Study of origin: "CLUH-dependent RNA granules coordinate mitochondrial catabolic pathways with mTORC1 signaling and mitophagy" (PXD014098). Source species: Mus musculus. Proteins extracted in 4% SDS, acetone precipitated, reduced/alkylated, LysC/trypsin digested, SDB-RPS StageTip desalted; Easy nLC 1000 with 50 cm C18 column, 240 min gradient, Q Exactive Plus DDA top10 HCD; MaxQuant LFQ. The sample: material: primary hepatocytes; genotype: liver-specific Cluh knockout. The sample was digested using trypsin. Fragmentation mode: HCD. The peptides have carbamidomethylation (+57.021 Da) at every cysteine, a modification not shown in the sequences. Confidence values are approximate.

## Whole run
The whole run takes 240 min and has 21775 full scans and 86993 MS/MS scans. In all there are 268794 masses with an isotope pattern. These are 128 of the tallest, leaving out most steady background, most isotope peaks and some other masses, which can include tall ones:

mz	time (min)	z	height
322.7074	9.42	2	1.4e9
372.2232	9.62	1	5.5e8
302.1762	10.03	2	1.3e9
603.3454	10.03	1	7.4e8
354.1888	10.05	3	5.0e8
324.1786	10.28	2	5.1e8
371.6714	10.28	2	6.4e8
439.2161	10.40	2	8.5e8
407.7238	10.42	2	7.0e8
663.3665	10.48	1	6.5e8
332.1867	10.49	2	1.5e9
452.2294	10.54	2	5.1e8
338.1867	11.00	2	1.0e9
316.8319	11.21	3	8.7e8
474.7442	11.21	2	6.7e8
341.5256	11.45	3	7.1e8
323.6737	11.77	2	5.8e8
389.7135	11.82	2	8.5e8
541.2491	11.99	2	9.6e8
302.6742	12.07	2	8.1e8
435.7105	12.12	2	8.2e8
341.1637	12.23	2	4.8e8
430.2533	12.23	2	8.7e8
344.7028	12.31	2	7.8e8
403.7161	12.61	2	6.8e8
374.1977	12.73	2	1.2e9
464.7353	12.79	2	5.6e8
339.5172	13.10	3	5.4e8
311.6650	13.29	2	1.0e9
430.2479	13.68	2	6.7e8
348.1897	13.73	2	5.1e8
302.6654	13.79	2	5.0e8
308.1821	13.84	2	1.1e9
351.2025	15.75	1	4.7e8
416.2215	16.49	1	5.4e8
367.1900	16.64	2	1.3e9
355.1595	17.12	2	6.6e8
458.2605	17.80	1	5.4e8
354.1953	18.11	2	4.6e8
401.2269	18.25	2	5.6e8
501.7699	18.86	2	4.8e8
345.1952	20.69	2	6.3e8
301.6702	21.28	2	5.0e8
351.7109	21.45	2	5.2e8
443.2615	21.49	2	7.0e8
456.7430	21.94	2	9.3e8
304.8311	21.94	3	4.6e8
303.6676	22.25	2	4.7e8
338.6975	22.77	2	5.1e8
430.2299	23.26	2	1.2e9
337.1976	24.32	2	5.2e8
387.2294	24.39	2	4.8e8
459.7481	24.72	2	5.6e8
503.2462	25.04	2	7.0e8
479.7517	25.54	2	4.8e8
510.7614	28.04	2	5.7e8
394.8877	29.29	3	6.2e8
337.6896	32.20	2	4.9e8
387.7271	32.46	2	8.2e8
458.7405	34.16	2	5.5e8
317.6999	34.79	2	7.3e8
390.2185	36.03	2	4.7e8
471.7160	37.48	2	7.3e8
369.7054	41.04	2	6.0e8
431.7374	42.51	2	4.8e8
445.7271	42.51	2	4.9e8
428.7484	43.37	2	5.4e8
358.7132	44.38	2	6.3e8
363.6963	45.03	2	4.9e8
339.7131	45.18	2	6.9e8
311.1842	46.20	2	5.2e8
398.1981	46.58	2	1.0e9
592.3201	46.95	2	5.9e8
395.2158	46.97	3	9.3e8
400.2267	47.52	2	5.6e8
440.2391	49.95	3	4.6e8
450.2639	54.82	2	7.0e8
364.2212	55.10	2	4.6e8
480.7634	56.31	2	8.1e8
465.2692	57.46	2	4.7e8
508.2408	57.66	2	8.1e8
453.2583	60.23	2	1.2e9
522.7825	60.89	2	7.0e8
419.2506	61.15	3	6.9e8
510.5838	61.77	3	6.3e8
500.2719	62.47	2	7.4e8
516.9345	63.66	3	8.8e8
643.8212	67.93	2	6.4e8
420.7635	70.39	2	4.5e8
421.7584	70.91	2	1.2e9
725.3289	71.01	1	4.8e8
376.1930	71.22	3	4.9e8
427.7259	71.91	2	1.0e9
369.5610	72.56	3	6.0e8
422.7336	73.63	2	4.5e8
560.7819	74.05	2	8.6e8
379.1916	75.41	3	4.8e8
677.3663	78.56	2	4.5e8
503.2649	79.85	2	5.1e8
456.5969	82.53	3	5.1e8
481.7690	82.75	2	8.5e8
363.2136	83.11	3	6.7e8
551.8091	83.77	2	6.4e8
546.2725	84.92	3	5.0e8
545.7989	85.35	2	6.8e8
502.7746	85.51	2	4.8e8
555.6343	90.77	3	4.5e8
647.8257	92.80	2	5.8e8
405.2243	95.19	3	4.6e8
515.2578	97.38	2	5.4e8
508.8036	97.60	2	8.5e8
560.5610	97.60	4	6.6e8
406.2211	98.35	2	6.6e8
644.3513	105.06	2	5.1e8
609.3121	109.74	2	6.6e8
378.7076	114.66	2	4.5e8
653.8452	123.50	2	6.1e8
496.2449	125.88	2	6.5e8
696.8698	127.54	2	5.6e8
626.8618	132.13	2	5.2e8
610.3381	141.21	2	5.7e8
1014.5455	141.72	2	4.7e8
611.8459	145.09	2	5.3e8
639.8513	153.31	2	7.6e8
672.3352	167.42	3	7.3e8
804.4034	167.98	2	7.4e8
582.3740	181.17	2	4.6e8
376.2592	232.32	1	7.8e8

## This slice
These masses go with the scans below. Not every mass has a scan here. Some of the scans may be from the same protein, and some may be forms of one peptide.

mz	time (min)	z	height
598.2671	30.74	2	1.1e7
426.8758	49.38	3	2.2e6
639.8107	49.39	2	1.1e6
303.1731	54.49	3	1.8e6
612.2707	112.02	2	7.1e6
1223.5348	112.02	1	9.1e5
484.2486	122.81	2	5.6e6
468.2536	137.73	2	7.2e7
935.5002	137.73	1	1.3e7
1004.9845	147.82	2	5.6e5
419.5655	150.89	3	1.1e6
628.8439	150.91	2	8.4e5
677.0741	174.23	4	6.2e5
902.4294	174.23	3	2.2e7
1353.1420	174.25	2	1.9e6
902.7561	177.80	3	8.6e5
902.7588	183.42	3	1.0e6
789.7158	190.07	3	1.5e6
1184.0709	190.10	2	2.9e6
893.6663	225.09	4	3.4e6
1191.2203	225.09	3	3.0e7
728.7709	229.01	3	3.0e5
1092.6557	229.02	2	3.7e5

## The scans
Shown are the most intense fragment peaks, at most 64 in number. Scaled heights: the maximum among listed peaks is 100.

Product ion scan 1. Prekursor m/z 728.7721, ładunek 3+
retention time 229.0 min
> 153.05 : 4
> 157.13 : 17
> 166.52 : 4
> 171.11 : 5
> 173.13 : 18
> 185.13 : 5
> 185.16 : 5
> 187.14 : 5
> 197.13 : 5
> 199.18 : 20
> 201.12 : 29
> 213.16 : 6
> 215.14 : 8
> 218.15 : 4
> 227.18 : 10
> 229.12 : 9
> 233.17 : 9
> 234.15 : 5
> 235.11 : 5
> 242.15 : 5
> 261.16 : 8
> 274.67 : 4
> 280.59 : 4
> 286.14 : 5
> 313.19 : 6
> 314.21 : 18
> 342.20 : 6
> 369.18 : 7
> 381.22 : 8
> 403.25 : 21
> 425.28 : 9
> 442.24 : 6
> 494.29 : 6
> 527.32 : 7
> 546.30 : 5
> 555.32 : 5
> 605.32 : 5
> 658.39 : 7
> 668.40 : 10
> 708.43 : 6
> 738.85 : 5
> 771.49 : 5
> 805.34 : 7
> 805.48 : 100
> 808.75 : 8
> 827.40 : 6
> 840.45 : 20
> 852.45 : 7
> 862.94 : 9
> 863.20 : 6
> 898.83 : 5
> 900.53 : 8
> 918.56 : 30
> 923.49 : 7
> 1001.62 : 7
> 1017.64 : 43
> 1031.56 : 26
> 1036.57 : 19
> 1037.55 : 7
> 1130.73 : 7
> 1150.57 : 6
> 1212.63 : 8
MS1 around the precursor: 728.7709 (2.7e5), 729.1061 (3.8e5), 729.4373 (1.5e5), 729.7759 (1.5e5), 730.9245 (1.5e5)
Suggested sequence: ALQELLGDITLVIPTLIFSK
Confidence in the match: 99%
Fragment matches: y7+ = 805.48; y9+ = 1017.64; y8+ = 918.56; internal DI-CO = 201.12; y7++ = 403.25; b8+ = 840.45; internal LL-CO = 199.18; b10-H2O+ = 1036.57; internal TLV = 314.21; a2+ = 157.13; internal LL = 227.18; b6+ = 668.40; internal IPTL = 425.28; internal IF-CO = 233.17; internal DI = 229.12; internal IF = 261.16; y3+ = 381.22; internal IT = 215.14; b10-NH3+ = 1037.55; y10+ = 1130.73; a5+ = 527.32; b4+ = 442.24; b3+ = 313.19; y6+ = 708.43; y4+ = 494.29; internal LV = 213.16; internal IT-CO = 187.14; b5+ = 555.32; internal LQ = 242.15; internal IT-H2O = 197.13; internal FS = 235.11; internal LGD = 286.14; internal LG = 171.11; b2+ = 185.13; internal LV-CO = 185.16; y2+ = 234.15

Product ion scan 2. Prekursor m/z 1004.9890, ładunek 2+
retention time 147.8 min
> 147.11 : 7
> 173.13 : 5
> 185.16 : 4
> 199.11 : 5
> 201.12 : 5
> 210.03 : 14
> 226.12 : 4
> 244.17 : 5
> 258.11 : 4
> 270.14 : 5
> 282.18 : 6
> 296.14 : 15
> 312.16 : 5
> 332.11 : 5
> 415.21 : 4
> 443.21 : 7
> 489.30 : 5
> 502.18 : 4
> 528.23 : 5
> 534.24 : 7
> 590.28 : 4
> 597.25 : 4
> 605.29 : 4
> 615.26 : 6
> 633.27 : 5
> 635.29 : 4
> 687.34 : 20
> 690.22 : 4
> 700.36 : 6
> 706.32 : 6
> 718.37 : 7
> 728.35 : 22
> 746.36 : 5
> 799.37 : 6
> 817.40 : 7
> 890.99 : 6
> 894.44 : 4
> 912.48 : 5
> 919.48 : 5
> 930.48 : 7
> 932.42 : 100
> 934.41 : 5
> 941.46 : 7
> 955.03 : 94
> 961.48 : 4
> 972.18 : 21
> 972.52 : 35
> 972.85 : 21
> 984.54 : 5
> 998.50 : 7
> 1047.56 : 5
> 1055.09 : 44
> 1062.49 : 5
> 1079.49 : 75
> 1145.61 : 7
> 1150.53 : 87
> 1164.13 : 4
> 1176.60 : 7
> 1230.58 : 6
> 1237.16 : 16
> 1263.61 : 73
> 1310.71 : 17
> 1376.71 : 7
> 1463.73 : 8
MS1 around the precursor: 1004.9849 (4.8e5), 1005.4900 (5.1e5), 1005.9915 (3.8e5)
Suggested sequence: LTDESSLLAFPEATEEEK
Confidence in the match: 99%
Fragment matches: y8+ = 932.42; y10+ = 1150.53; y9+ = 1079.49; y11+ = 1263.61; b7-H2O+ = 728.35; y13+ = 1463.73; b9+ = 930.48; y1+ = 147.11; y4+ = 534.24; y12+ = 1376.71; b6-H2O+ = 615.26; y6+ = 706.32; internal SL = 201.12; b7+ = 746.36; b6+ = 633.27; internal SL-CO = 173.13; b5-H2O+ = 528.23; internal DES = 332.11; b3-H2O+ = 312.16; y5+ = 635.29

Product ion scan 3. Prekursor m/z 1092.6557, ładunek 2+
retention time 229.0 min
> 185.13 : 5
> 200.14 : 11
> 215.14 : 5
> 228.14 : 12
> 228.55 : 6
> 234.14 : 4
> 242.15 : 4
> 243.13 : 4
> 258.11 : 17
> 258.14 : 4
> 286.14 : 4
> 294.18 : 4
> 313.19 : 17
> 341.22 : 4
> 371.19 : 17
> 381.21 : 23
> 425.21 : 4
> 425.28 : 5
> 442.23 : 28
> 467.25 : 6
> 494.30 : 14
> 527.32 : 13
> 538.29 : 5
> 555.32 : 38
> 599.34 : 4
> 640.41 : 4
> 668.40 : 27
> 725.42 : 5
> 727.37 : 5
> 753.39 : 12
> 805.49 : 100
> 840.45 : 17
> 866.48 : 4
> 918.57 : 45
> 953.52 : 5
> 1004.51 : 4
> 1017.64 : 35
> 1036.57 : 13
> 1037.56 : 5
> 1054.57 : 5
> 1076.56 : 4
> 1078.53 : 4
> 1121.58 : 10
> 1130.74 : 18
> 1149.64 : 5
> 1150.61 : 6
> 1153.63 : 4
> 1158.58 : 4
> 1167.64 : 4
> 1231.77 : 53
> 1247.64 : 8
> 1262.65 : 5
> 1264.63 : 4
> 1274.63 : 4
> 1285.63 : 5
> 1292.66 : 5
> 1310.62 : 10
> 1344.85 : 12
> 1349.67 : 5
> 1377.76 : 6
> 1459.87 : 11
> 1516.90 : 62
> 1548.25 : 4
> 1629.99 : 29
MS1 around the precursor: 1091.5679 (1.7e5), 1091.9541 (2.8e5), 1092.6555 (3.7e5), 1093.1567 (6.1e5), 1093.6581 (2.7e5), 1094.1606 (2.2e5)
Same neutral mass as scan 1, at another charge and at about the same time. Recurring here: scan 1's b8+, y2+, y3+, y4+, y7+, y8+, y9+ and y10+.
Suggested sequence: ALQELLGDITLVIPTLIFSK
Confidence in the match: 90%
Fragment matches: y7+ = 805.49; y14+ = 1516.90; y11+ = 1231.77; y8+ = 918.57; b5+ = 555.32; y9+ = 1017.64; y15+ = 1629.99; b4+ = 442.23; b6+ = 668.40; y3+ = 381.21; y10+ = 1130.74; internal LQE = 371.19; b3+ = 313.19; b8+ = 840.45; internal QE = 258.11; y4+ = 494.30; a5+ = 527.32; b10-H2O+ = 1036.57; y12+ = 1344.85; y13+ = 1459.87; b10+ = 1054.57; b5-NH3+ = 538.29; b2+ = 185.13; b11-H2O+ = 1149.64; b10-NH3+ = 1037.56; internal IPTL = 425.28; b7+ = 725.42; b9+ = 953.52; internal IT = 215.14; internal LQ = 242.15; b4-NH3+ = 425.21; y2+ = 234.14; internal EL = 243.13; internal LGD = 286.14; a6+ = 640.41

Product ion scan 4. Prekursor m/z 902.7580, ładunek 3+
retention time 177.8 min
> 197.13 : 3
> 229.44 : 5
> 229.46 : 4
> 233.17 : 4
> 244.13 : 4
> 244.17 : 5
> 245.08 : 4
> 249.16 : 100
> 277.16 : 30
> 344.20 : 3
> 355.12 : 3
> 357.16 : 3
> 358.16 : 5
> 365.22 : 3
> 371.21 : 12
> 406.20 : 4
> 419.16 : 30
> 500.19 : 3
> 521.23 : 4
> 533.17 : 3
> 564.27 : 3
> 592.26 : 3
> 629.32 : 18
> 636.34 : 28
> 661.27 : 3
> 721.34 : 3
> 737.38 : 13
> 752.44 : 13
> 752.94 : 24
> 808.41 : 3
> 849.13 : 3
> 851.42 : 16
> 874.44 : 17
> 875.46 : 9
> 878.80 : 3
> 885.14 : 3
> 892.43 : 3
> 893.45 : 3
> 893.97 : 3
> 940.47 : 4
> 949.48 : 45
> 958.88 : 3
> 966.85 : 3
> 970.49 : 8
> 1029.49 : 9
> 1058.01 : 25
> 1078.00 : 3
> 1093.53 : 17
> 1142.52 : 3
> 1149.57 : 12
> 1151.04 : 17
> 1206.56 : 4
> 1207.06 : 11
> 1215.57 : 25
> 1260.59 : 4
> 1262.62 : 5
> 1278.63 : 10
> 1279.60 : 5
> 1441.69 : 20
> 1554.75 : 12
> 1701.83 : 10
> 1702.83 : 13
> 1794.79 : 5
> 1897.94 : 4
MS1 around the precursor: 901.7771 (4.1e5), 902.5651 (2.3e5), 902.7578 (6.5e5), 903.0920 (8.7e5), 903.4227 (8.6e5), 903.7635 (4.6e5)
Suggested sequence: YLQ(deam)DAGCPVFLYEFQHTPSSFAK
Confidence in the match: 99%
Fragment matches: a2+ = 249.16; y16++ = 949.48; b2+ = 277.16; y6+ = 636.34; y18++ = 1058.01; y21++ = 1215.57; y12+ = 1441.69; y20++ = 1151.04; y8+ = 874.44; y19++ = 1093.53; y14++ = 851.42; y14+ 13C = 1702.83; y7+ = 737.38; y10+ = 1149.57; y13+ = 1554.75; y21-NH3++ = 1207.06; y14+ = 1701.83; y11+ = 1278.63; y17++ = 1029.49; internal LQ(deam)D = 358.16; y16+ = 1897.94; b4+ = 521.23; b3+ = 406.20; y21-H2O++ = 1206.56; y16-H2O++ = 940.47; internal Q(deam)D = 245.08; y11-H2O+ = 1260.59; b5+ = 592.26; y20-NH3++ = 1142.52; y3+ = 365.22; y15-NH3++ = 892.43; internal PV = 197.13; y12++ = 721.34; a5+ = 564.27; internal CPV = 357.16; internal PVF = 344.20

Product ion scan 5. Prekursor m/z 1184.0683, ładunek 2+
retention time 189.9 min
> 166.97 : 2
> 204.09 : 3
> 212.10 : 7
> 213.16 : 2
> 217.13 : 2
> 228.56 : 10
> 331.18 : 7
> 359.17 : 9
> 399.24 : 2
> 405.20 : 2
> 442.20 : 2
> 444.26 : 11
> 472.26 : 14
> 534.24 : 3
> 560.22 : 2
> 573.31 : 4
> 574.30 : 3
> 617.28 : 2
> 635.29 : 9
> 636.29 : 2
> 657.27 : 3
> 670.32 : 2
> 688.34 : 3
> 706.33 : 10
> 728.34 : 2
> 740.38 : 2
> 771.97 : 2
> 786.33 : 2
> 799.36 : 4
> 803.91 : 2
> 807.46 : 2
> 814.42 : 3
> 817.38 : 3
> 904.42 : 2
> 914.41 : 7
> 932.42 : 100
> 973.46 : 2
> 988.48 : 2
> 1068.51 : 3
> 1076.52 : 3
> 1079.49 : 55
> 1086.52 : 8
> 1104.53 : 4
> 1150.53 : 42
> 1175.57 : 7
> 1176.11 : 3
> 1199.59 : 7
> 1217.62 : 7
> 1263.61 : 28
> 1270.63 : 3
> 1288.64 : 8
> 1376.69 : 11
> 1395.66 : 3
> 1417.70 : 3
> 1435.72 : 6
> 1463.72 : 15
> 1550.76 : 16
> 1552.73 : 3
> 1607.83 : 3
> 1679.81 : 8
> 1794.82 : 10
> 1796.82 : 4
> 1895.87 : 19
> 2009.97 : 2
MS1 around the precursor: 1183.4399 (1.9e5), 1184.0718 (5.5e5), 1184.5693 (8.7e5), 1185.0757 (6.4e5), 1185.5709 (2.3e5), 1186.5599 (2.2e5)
Compared with scan 2, this peptide measures about 358.16 Da heavier. Recurring here: that scan's y5+, y6+, y8+, y9+, y10+, y11+, y12+ and y13+. Shifted by that mass: scan 2's b7+ to 1104.53 (b11+ here), b9+ to 1288.64 (b13+ here).
Suggested sequence: GGPFLTDESSLLAFPEATEEEK
Confidence in the match: 99%
Fragment matches: y8+ = 932.42; y9+ = 1079.49; y10+ = 1150.53; y11+ = 1263.61; y17+ = 1895.87; y14+ = 1550.76; y13+ = 1463.72; b5+ = 472.26; y12+ = 1376.69; a5+ = 444.26; y6+ = 706.33; y16+ = 1794.82; y5+ = 635.29; b4+ = 359.17; b13+ = 1288.64; y15+ = 1679.81; b11-H2O+ = 1086.52; b12+ = 1217.62; precursor-NH3++ = 1175.57; y8-H2O+ = 914.41; a4+ = 331.18; b12-H2O+ = 1199.59; b3+ = 212.10; b14+ = 1435.72; b6+ = 573.31; b11+ = 1104.53; b8-H2O+ = 799.36; b13-H2O+ = 1270.63; y4+ = 534.24; b8+ = 817.38; b14-H2O+ = 1417.70; b7+ = 688.34; internal PEATEE = 657.27; y5-H2O+ = 617.28; y3+ = 405.20; b9+ = 904.42; b7-H2O+ = 670.32

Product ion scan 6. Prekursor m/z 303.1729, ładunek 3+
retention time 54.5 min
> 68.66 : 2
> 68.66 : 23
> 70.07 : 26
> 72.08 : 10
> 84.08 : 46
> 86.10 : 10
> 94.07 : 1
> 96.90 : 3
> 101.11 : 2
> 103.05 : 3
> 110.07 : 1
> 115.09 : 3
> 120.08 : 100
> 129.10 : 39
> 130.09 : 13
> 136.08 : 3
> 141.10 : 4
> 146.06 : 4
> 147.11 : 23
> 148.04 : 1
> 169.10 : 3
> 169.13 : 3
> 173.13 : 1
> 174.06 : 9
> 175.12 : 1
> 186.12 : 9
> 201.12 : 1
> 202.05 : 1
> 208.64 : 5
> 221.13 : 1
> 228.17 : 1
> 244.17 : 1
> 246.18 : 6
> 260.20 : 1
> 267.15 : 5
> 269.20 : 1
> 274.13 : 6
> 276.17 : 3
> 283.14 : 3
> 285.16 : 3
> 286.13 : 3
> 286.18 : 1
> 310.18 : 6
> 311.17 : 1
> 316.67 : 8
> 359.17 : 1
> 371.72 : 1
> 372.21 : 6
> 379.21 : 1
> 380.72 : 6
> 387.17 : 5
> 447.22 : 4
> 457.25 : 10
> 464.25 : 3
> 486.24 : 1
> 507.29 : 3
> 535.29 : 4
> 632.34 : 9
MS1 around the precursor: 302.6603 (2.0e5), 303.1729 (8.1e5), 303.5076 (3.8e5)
Suggested sequence: FKPAW(diox)VK
Confidence in the match: 90%
Fragment matches: imm F = 120.08; imm K-NH3 = 84.08; y1-H2O+ = 129.10; imm P = 70.07; y1+ = 147.11; y1-NH3+ = 130.09; imm V = 72.08; y5+ = 632.34; y5++ = 316.67; y6++ = 380.72; y2+ = 246.18; y6-NH3++ = 372.21; internal PAW(diox) = 387.17; y3-NH3+ = 447.22; internal PA-CO = 141.10; y4+ = 535.29; internal PA = 169.10; y3+ = 464.25; b2+ = 276.17; imm K = 101.11; internal PAW(diox)V = 486.24; y2-H2O+ = 228.17

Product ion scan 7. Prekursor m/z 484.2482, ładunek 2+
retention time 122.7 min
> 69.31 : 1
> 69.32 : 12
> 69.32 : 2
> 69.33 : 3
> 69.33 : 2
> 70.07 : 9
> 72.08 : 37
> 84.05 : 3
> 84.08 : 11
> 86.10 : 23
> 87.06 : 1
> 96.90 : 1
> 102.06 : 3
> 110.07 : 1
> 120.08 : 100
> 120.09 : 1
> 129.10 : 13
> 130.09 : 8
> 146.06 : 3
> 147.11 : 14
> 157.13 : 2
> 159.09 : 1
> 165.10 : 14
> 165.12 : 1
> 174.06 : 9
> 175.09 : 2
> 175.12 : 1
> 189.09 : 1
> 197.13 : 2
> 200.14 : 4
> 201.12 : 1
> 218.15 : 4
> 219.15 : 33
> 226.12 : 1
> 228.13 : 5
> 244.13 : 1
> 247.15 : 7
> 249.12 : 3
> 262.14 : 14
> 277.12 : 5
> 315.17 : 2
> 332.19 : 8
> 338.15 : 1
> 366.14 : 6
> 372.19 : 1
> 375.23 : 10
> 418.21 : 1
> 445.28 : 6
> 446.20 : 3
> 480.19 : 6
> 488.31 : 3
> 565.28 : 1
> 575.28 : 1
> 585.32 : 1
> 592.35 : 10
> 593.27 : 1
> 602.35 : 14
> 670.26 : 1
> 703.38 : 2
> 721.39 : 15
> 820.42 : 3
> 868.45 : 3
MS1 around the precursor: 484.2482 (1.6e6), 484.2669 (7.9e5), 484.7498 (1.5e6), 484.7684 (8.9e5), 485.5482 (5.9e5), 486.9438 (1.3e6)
Suggested sequence: FW(diox)NILDK
Confidence in the match: 90%
Fragment matches: imm F = 120.08; imm L/I = 86.10; y5+ = 602.35; y1+ = 147.11; y2+ = 262.14; y1-H2O+ = 129.10; imm K-NH3 = 84.08; y3+ = 375.23; y1-NH3+ = 130.09; b3+ = 480.19; b2+ = 366.14; internal NI = 228.13; internal NI-CO = 200.14; y4+ = 488.31; y6+ = 820.42; internal W(diox)NI = 446.20; y2-H2O+ = 244.13; a4+ = 565.28; a2+ = 338.15; imm N = 87.06; y5-NH3+ = 585.32; b4+ = 593.27; imm W = 159.09

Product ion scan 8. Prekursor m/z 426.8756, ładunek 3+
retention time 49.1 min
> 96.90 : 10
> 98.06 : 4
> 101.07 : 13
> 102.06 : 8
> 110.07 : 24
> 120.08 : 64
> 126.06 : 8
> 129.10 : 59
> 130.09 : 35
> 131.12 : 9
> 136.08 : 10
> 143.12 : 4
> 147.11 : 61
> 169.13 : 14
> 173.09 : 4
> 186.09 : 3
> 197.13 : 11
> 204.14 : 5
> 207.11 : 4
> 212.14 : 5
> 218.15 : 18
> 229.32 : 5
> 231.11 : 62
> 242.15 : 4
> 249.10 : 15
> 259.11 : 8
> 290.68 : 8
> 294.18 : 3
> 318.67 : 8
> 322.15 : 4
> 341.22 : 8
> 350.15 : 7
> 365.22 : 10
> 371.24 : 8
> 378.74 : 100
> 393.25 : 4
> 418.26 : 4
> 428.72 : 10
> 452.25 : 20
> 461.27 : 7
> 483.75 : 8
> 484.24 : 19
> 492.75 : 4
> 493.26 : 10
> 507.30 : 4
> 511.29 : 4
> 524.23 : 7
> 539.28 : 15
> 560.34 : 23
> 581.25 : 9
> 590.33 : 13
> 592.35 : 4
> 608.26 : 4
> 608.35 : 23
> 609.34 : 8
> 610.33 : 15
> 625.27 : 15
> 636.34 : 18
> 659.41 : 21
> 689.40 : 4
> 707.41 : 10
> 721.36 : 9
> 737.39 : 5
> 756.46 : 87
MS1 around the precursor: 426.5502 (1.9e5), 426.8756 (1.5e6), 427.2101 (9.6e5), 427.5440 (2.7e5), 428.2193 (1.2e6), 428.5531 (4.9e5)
Relative to scan 4, this peptide measures about 1427.65 Da lighter. Shared peaks include that scan's y3+, y6+ and y7+.
Suggested sequence: EFQHTPSSFAK
Confidence in the match: 99%
Fragment matches: imm F = 120.08; y1+ = 147.11; y1-H2O+ = 129.10; y1-NH3+ = 130.09; imm H = 110.07; y4+ = 452.25; y6+ = 636.34; y2+ = 218.15; y5+ = 539.28; b5-H2O+ = 625.27; imm Q = 101.07; y3+ = 365.22; y8-H2O++ = 428.72; b2-H2O+ = 259.11; y6++ = 318.67; a1+ = 102.06; b4-H2O+ = 524.23; y7+ = 737.39; b5++ = 322.15; y9-H2O++ = 492.75

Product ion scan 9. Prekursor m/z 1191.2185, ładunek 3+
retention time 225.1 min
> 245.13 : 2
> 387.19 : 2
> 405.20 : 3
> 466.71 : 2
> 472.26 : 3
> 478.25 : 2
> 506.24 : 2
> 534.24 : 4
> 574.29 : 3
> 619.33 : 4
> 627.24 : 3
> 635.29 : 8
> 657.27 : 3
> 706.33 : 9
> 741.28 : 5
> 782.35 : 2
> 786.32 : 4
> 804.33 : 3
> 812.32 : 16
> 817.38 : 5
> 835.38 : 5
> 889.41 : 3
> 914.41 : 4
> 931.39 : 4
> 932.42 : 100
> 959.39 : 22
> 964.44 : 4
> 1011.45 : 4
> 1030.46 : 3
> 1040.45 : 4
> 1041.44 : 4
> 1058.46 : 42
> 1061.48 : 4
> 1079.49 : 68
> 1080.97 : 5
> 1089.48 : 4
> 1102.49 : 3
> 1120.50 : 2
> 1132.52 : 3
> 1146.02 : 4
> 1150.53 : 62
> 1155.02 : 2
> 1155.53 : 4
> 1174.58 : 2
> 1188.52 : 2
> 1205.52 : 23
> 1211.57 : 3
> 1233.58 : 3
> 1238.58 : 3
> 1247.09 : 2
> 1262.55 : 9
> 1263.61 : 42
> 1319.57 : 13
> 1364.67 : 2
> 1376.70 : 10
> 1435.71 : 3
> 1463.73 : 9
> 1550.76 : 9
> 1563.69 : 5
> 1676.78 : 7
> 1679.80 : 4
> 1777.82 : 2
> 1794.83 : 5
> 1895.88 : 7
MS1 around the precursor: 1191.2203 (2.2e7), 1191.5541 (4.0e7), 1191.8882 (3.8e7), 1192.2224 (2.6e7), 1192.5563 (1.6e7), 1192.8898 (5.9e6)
Against scan 5, the neutral mass is about 1204.51 Da heavier. The peaks in common include scan 5's y10+, y11+, y12+, y13+, y14+, y15+, y16+ and y17+. Moved by the same mass: scan 5's b4+ to 1563.69 (b15+ here), b5+ to 1676.78 (b16+ here), b6+ to 1777.82 (b17+ here).
Suggested sequence: ADHSSENAFVFGGPFLTDESSLLAFPEATEEEK
Confidence in the match: 99%
Fragment matches: y8+ = 932.42; y9+ = 1079.49; y10+ = 1150.53; y11+ = 1263.61; b10+ = 1058.46; b11+ = 1205.52; b9+ = 959.39; b8+ = 812.32; b13+ = 1319.57; y12+ = 1376.70; y13+ = 1463.73; b12+ = 1262.55; y14+ = 1550.76; y6+ = 706.33; y5+ = 635.29; y17+ = 1895.88; b16+ = 1676.78; b7+ = 741.28; b15+ = 1563.69; y16+ = 1794.83; y4+ = 534.24; y8-H2O+ = 914.41; b21-H2O++ = 1089.48; b22-H2O++ = 1146.02; b22++ 13C = 1155.53; b19++ = 1011.45; y9-H2O+ = 1061.48; y15+ = 1679.80; b10-NH3+ = 1041.44; a9+ = 931.39; b10-H2O+ = 1040.45; a10+ = 1030.46; internal PEATEE = 657.27; b23++ = 1211.57; b6+ = 627.24; b24-NH3++ = 1238.58; y10-H2O+ = 1132.52; y3+ = 405.20; b17++ = 889.41; b17+ = 1777.82; b24++ = 1247.09; y8++ = 466.71; b15++ = 782.35; internal PF = 245.13; b22++ = 1155.02; y3-H2O+ = 387.19

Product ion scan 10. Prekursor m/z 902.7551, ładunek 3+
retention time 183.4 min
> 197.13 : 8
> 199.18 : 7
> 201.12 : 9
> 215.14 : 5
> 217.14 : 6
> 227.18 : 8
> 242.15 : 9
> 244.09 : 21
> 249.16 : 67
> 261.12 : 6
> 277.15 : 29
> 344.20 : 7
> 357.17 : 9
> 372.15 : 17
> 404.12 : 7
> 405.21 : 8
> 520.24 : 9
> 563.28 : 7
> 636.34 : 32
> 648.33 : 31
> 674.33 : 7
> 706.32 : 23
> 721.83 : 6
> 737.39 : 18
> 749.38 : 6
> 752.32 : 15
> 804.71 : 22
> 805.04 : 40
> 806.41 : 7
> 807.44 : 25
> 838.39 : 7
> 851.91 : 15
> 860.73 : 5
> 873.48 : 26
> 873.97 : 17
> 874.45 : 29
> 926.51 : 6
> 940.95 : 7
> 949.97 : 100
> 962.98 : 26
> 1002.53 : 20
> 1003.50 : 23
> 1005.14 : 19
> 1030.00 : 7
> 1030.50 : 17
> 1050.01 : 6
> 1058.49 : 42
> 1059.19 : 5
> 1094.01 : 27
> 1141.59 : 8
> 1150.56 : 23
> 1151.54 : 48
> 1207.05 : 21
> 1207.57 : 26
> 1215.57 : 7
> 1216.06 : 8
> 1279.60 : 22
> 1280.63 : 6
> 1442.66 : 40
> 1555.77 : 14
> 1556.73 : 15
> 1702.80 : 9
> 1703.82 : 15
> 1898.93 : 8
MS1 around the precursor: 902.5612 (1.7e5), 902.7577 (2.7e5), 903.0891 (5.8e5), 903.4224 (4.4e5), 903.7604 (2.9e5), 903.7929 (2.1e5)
Same precursor as scan 4, but 6 min later. A modification may sit on another residue here, which would move the fragments between the two sites. The peaks in common include that scan's b2+, y6+, y7+, y8+ and y21++.
Suggested sequence: YLQDAGCPVFLYEFQ(deam)HTPSSFAK
Confidence in the match: 99%
Fragment matches: y16++ = 949.97; a2+ = 249.16; b10+ = 1151.54; y18++ = 1058.49; y12+ = 1442.66; y6+ = 636.34; y8+ = 874.45; b2+ = 277.15; y19++ = 1094.01; y9+ = 1003.50; y10+ = 1150.56; y11+ = 1279.60; internal QD = 244.09; y21-NH3++ = 1207.05; y7+ = 737.39; internal QDAG = 372.15; y17++ 13C = 1030.50; b13+ = 1556.73; y14++ = 851.91; y14+ 13C = 1703.82; y13+ = 1555.77; b4+ = 520.24; y2-NH3+ = 201.12; y14+ = 1702.80; internal LQ = 242.15; y16+ = 1898.93; internal PV = 197.13; b3+ = 405.21; y17++ = 1030.00; y16-H2O++ = 940.95; y21++ = 1215.57; internal PVF = 344.20; y12++ = 721.83

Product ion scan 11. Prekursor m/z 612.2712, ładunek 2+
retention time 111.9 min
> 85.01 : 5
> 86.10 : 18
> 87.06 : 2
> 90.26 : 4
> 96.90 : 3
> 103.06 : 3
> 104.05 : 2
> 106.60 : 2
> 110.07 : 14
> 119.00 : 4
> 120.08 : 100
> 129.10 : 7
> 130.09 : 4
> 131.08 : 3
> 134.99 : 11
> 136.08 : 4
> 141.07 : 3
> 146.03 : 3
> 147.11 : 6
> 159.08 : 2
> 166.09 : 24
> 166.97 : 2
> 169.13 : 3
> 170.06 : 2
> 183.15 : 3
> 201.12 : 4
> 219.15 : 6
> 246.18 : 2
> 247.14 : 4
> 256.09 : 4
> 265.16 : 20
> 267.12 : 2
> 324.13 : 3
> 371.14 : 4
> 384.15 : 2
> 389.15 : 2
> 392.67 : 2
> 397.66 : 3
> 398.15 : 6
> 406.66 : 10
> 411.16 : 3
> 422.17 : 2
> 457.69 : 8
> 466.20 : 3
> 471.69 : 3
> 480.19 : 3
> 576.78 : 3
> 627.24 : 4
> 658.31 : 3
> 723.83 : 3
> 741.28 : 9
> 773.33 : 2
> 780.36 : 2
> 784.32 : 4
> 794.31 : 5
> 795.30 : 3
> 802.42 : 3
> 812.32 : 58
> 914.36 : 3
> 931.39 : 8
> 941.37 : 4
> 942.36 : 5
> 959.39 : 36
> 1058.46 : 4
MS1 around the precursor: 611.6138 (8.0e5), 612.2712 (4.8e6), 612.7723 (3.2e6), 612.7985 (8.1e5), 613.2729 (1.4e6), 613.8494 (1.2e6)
Against scan 9, the neutral mass is about 2348.11 Da lighter. Shared peaks include scan 9's b6+, b7+, b8+, b9+ and b10+.
Suggested sequence: ADHSSENAFVF
Confidence in the match: 99%
Fragment matches: imm F = 120.08; b8+ = 812.32; b9+ = 959.39; y1+ = 166.09; y2+ = 265.16; imm H = 110.07; b8++ = 406.66; b7+ = 741.28; a9+ = 931.39; b8-NH3++ = 398.15; b8-H2O+ = 794.31; b9-NH3+ = 942.36; b10+ = 1058.46; a8+ = 784.32; b6+ = 627.24; b9-H2O+ = 941.37; y2-H2O+ = 247.14; b7++ = 371.14; b8-H2O++ = 397.66; b9++ = 480.19; b9-NH3++ = 471.69; b8-NH3+ = 795.30; b3+ = 324.13; b4+ = 411.16; imm N = 87.06; a2+ = 159.08

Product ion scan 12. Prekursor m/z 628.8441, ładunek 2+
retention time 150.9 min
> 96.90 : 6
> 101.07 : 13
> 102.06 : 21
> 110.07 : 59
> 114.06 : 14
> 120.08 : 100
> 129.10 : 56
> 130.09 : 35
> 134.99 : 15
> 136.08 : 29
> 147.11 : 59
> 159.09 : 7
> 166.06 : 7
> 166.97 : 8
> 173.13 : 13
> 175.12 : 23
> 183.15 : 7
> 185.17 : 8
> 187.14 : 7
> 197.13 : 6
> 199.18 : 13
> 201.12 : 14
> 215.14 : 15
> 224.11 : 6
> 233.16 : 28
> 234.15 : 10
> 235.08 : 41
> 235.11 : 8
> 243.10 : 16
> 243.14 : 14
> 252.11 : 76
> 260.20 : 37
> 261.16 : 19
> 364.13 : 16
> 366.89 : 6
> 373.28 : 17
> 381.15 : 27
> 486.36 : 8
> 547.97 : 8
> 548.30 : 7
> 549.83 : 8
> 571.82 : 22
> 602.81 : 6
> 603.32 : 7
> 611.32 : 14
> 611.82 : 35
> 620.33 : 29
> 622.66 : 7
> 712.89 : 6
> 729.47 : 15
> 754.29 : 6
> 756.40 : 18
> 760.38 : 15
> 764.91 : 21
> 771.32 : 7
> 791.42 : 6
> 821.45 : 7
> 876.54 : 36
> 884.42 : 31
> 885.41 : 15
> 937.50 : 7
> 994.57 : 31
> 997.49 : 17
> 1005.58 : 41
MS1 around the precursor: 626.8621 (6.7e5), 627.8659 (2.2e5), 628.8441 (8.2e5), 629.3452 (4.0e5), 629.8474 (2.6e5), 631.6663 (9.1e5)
Suggested sequence: NHEFGWLLLK
Confidence in the match: 99%
Fragment matches: imm F = 120.08; b2+ = 252.11; imm H = 110.07; y1+ = 147.11; y1-H2O+ = 129.10; b2-NH3+ = 235.08; y8+ = 1005.58; y2+ = 260.20; y7+ = 876.54; y1-NH3+ = 130.09; precursor-NH3++ = 620.33; b3+ = 381.15; y9++ = 571.82; imm E = 102.06; y3+ = 373.28; b8+ = 997.49; b3-NH3+ = 364.13; y6+ = 729.47; y4+ = 486.36; imm W = 159.09; b6+ = 771.32; b6-NH3+ = 754.29; a2+ = 224.11

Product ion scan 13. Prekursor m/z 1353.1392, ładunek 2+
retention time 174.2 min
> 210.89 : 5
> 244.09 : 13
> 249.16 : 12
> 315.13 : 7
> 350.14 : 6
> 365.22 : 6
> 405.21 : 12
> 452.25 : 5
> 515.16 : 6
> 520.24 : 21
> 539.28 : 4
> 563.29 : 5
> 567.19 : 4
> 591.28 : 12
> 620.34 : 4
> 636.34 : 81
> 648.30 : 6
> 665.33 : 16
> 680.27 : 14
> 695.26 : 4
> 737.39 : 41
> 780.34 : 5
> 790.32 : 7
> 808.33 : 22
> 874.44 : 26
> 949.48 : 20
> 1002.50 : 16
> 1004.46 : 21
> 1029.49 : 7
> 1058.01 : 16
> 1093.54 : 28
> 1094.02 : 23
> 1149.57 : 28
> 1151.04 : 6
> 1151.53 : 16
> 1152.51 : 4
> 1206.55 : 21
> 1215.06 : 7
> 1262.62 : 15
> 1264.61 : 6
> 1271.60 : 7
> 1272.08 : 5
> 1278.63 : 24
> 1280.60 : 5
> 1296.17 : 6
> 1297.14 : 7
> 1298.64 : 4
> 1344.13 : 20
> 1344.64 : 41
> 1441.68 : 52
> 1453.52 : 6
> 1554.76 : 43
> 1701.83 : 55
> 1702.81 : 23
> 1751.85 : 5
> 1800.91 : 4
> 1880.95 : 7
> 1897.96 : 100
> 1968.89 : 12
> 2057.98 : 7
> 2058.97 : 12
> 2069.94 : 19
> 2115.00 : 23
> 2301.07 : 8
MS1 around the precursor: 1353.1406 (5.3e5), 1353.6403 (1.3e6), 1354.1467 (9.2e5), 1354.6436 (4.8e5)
Against scan 10, the neutral mass is about 0.98 Da lighter. The peaks in common include scan 10's b3+, b4+, b10+, y6+, y7+ and y8+. Shifted by that mass: scan 10's y9+ to 1002.50, y10+ to 1149.57, y11+ to 1278.63, y12+ to 1441.68, y13+ to 1554.76.
Suggested sequence: YLQDAGCPVFLYEFQHTPSSFAK
Confidence in the match: 99%
Fragment matches: y16+ = 1897.96; y6+ = 636.34; y14+ = 1701.83; y12+ = 1441.68; y13+ = 1554.76; precursor-NH3++ = 1344.64; y7+ = 737.39; y19++ = 1093.54; y10+ = 1149.57; y8+ = 874.44; y11+ = 1278.63; y18+ = 2115.00; b7+ = 808.33; b9+ = 1004.46; y21-NH3++ = 1206.55; b4+ = 520.24; precursor-H2O++ = 1344.13; y16++ = 949.48; b17+ = 2069.94; b10+ = 1151.53; y18++ = 1058.01; y9+ = 1002.50; y22-H2O++ = 1262.62; internal QD = 244.09; b3+ = 405.21; b16+ = 1968.89; y17+ 13C = 2058.97; b5+ = 591.28; a2+ = 249.16; y20+ = 2301.07; y17+ = 2057.98; y21++ = 1215.06; internal QDA = 315.13; y16-NH3+ = 1880.95; y17++ = 1029.49; y22++ = 1271.60; b7-H2O+ = 790.32; y20++ = 1151.04; b11+ = 1264.61; y3+ = 365.22; b6+ = 648.30; y4+ = 452.25; a7+ = 780.34; a5+ = 563.29; y5+ = 539.28; internal PVFLY = 620.34; y15+ = 1800.91

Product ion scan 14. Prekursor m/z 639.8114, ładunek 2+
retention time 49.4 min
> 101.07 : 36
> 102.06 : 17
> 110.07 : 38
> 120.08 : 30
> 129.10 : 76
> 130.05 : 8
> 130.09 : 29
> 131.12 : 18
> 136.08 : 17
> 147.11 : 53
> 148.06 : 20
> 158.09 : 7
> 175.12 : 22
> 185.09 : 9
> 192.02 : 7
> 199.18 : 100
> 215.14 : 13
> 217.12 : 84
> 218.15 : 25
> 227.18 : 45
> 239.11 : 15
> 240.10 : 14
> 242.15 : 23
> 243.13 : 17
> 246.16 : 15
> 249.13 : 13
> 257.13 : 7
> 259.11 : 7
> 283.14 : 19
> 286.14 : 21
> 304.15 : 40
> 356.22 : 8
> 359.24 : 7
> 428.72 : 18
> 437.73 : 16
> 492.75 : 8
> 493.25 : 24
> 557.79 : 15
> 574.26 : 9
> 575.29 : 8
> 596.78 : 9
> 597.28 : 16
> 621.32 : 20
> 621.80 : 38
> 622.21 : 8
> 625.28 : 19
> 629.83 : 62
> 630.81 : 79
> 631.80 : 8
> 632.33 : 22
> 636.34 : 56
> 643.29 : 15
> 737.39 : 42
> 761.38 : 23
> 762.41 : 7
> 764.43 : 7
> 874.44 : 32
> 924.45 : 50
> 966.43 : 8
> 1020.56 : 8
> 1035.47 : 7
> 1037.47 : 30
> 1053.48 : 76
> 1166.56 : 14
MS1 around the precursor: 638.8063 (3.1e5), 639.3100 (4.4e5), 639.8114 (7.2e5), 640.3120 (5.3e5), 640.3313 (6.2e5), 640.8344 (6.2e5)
Same neutral mass as scan 8, in a different charge state and at about the same time. The peaks in common include scan 8's y1+, y2+, y6+ and y7+.
Suggested sequence: EFQHTPSSFAK
Confidence in the match: 99%
Fragment matches: precursor-H2O++ = 630.81; y1-H2O+ = 129.10; y6+ = 636.34; y1+ = 147.11; y7+ = 737.39; imm H = 110.07; imm Q = 101.07; y8+ = 874.44; imm F = 120.08; y1-NH3+ = 130.09; y2+ = 218.15; y9-NH3++ = 493.25; internal TPS = 286.14; b5-H2O+ = 625.28; y8-H2O++ = 428.72; a1+ = 102.06; y8++ = 437.73; b5+ = 643.29; a2+ = 249.13; y9-H2O++ = 492.75; y10++ = 575.29; b2-H2O+ = 259.11

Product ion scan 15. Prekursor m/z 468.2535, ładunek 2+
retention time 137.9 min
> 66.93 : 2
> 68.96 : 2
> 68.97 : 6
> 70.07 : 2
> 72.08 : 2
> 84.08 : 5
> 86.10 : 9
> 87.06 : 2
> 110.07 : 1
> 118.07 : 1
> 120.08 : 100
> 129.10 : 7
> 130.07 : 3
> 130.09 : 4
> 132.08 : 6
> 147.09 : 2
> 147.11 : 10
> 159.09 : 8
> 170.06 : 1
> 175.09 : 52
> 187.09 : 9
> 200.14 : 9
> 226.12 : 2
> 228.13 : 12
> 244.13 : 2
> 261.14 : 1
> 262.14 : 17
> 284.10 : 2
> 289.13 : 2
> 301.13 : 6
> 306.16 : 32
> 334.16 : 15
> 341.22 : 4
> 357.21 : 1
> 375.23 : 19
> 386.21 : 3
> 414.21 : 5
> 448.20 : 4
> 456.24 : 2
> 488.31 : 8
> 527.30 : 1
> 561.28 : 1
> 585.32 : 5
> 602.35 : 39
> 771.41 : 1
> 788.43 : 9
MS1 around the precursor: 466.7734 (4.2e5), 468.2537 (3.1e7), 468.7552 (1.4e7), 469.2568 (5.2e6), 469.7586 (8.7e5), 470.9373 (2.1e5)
Relative to scan 7, the neutral mass is about 31.99 Da lighter. The peaks in common include that scan's y1+, y2+, y3+, y4+ and y5+. Moved by the same mass: scan 7's b2+ to 334.16, b3+ to 448.20, b4+ to 561.28, y6+ to 788.43.
Suggested sequence: FWNILDK
Confidence in the match: 99%
Fragment matches: imm F = 120.08; y5+ = 602.35; a2+ = 306.16; y3+ = 375.23; y2+ = 262.14; b2+ = 334.16; internal NI = 228.13; y1+ = 147.11; internal NI-CO = 200.14; y6+ = 788.43; imm L/I = 86.10; imm W = 159.09; y4+ = 488.31; y1-H2O+ = 129.10; internal WN = 301.13; y5-NH3+ = 585.32; internal WNI = 414.21; imm K-NH3 = 84.08; y1-NH3+ = 130.09; b3+ = 448.20; internal NIL = 341.22; y6-NH3++ = 386.21; imm N = 87.06; internal NILD = 456.24; y2-H2O+ = 244.13; internal WNIL = 527.30; y3-H2O+ = 357.21; y6-NH3+ = 771.41; b4+ = 561.28

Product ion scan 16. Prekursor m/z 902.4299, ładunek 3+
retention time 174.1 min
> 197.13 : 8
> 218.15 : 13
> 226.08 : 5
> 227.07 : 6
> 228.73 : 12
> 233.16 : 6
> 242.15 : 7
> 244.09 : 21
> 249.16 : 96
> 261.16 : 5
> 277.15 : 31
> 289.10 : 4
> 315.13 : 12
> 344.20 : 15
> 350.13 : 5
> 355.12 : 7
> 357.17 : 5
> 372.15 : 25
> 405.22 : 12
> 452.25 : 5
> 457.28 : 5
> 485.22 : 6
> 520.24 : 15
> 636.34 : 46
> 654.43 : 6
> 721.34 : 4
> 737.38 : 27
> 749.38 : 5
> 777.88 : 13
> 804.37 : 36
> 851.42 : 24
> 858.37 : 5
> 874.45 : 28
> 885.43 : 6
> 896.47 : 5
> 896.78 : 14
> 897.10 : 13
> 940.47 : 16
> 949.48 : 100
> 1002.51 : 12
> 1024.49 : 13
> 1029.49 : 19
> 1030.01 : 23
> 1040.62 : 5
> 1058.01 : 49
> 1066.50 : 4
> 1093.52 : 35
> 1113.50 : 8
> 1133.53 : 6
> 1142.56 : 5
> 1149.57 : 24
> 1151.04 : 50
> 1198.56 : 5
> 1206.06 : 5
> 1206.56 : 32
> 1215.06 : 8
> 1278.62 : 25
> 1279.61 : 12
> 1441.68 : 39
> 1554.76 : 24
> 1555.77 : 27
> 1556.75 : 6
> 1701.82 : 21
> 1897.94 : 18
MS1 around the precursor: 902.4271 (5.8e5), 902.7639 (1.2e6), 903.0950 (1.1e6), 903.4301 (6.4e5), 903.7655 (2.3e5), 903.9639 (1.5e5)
The same neutral mass as scan 13, in a different charge state and at about the same time. Recurring here: scan 13's y14+, y16+, y16++, y17++, y18++, y19++, y20++ and y21++.
Suggested sequence: YLQDAGCPVFLYEFQHTPSSFAK
Confidence in the match: 99%
Fragment matches: y16++ = 949.48; a2+ = 249.16; y20++ = 1151.04; y18++ = 1058.01; y6+ = 636.34; y12+ = 1441.68; y19++ = 1093.52; y21-NH3++ = 1206.56; b2+ = 277.15; y8+ = 874.45; y7+ = 737.38; y13+ 13C = 1555.77; internal QDAG = 372.15; y11+ = 1278.62; y14++ = 851.42; y10+ = 1149.57; y13+ = 1554.76; internal QD = 244.09; y14+ = 1701.82; y17++ = 1029.49; y16+ = 1897.94; y16-H2O++ = 940.47; b4+ = 520.24; internal PVF = 344.20; y13++ = 777.88; y2+ = 218.15; y9+ = 1002.51; internal QDA = 315.13; b3+ = 405.22; internal PV = 197.13; y21++ = 1215.06; internal LQ = 242.15; internal FL-CO = 233.16; internal FL = 261.16; internal PVFL = 457.28; y4+ = 452.25; y21-H2O++ = 1206.06; y12++ = 721.34; internal AGC = 289.10

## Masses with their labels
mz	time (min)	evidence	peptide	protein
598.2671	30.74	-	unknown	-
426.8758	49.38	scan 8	EFQHTPSSFAK	Ces3a (or a close relative)
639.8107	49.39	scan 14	EFQHTPSSFAK	Ces3a (or a close relative)
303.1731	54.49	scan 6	FKPAW(diox)VK	Ces3a (or a close relative)
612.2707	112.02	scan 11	ADHSSENAFVF	Ces3a
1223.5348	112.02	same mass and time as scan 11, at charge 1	ADHSSENAFVF	Ces3a
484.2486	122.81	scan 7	FW(diox)NILDK	Ces3a
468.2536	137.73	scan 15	FWNILDK	Ces3a
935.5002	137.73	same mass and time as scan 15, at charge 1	FWNILDK	Ces3a
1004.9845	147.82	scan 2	LTDESSLLAFPEATEEEK	Ces3a (or a close relative)
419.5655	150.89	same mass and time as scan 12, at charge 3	NHEFGWLLLK	Ces3a (or a close relative)
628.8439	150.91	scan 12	NHEFGWLLLK	Ces3a (or a close relative)
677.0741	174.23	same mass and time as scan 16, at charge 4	YLQDAGCPVFLYEFQHTPSSFAK	Ces3a
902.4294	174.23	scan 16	YLQDAGCPVFLYEFQHTPSSFAK	Ces3a
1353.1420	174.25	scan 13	YLQDAGCPVFLYEFQHTPSSFAK	Ces3a
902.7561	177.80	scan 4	YLQ(deam)DAGCPVFLYEFQHTPSSFAK	Ces3a
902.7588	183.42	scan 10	YLQDAGCPVFLYEFQ(deam)HTPSSFAK	Ces3a
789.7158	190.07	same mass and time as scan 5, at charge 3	GGPFLTDESSLLAFPEATEEEK	Ces3a (or a close relative)
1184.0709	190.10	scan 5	GGPFLTDESSLLAFPEATEEEK	Ces3a (or a close relative)
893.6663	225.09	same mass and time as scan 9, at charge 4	ADHSSENAFVFGGPFLTDESSLLAFPEATEEEK	Ces3a
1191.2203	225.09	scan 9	ADHSSENAFVFGGPFLTDESSLLAFPEATEEEK	Ces3a
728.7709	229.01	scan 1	ALQELLGDITLVIPTLIFSK	Ces3a
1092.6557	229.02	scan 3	ALQELLGDITLVIPTLIFSK	Ces3a

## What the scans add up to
- Scans 1, 2, 3, 4, 5, 6, 7, 8, 9, 10, 11, 12, 13, 14, 15 and 16: 10 peptides of Carboxylesterase 3A (Ces3a, Q63880). These scans cover residues 345-361 and 408-490 of its 571 residues. 5 of the peptides could also come from a close relative.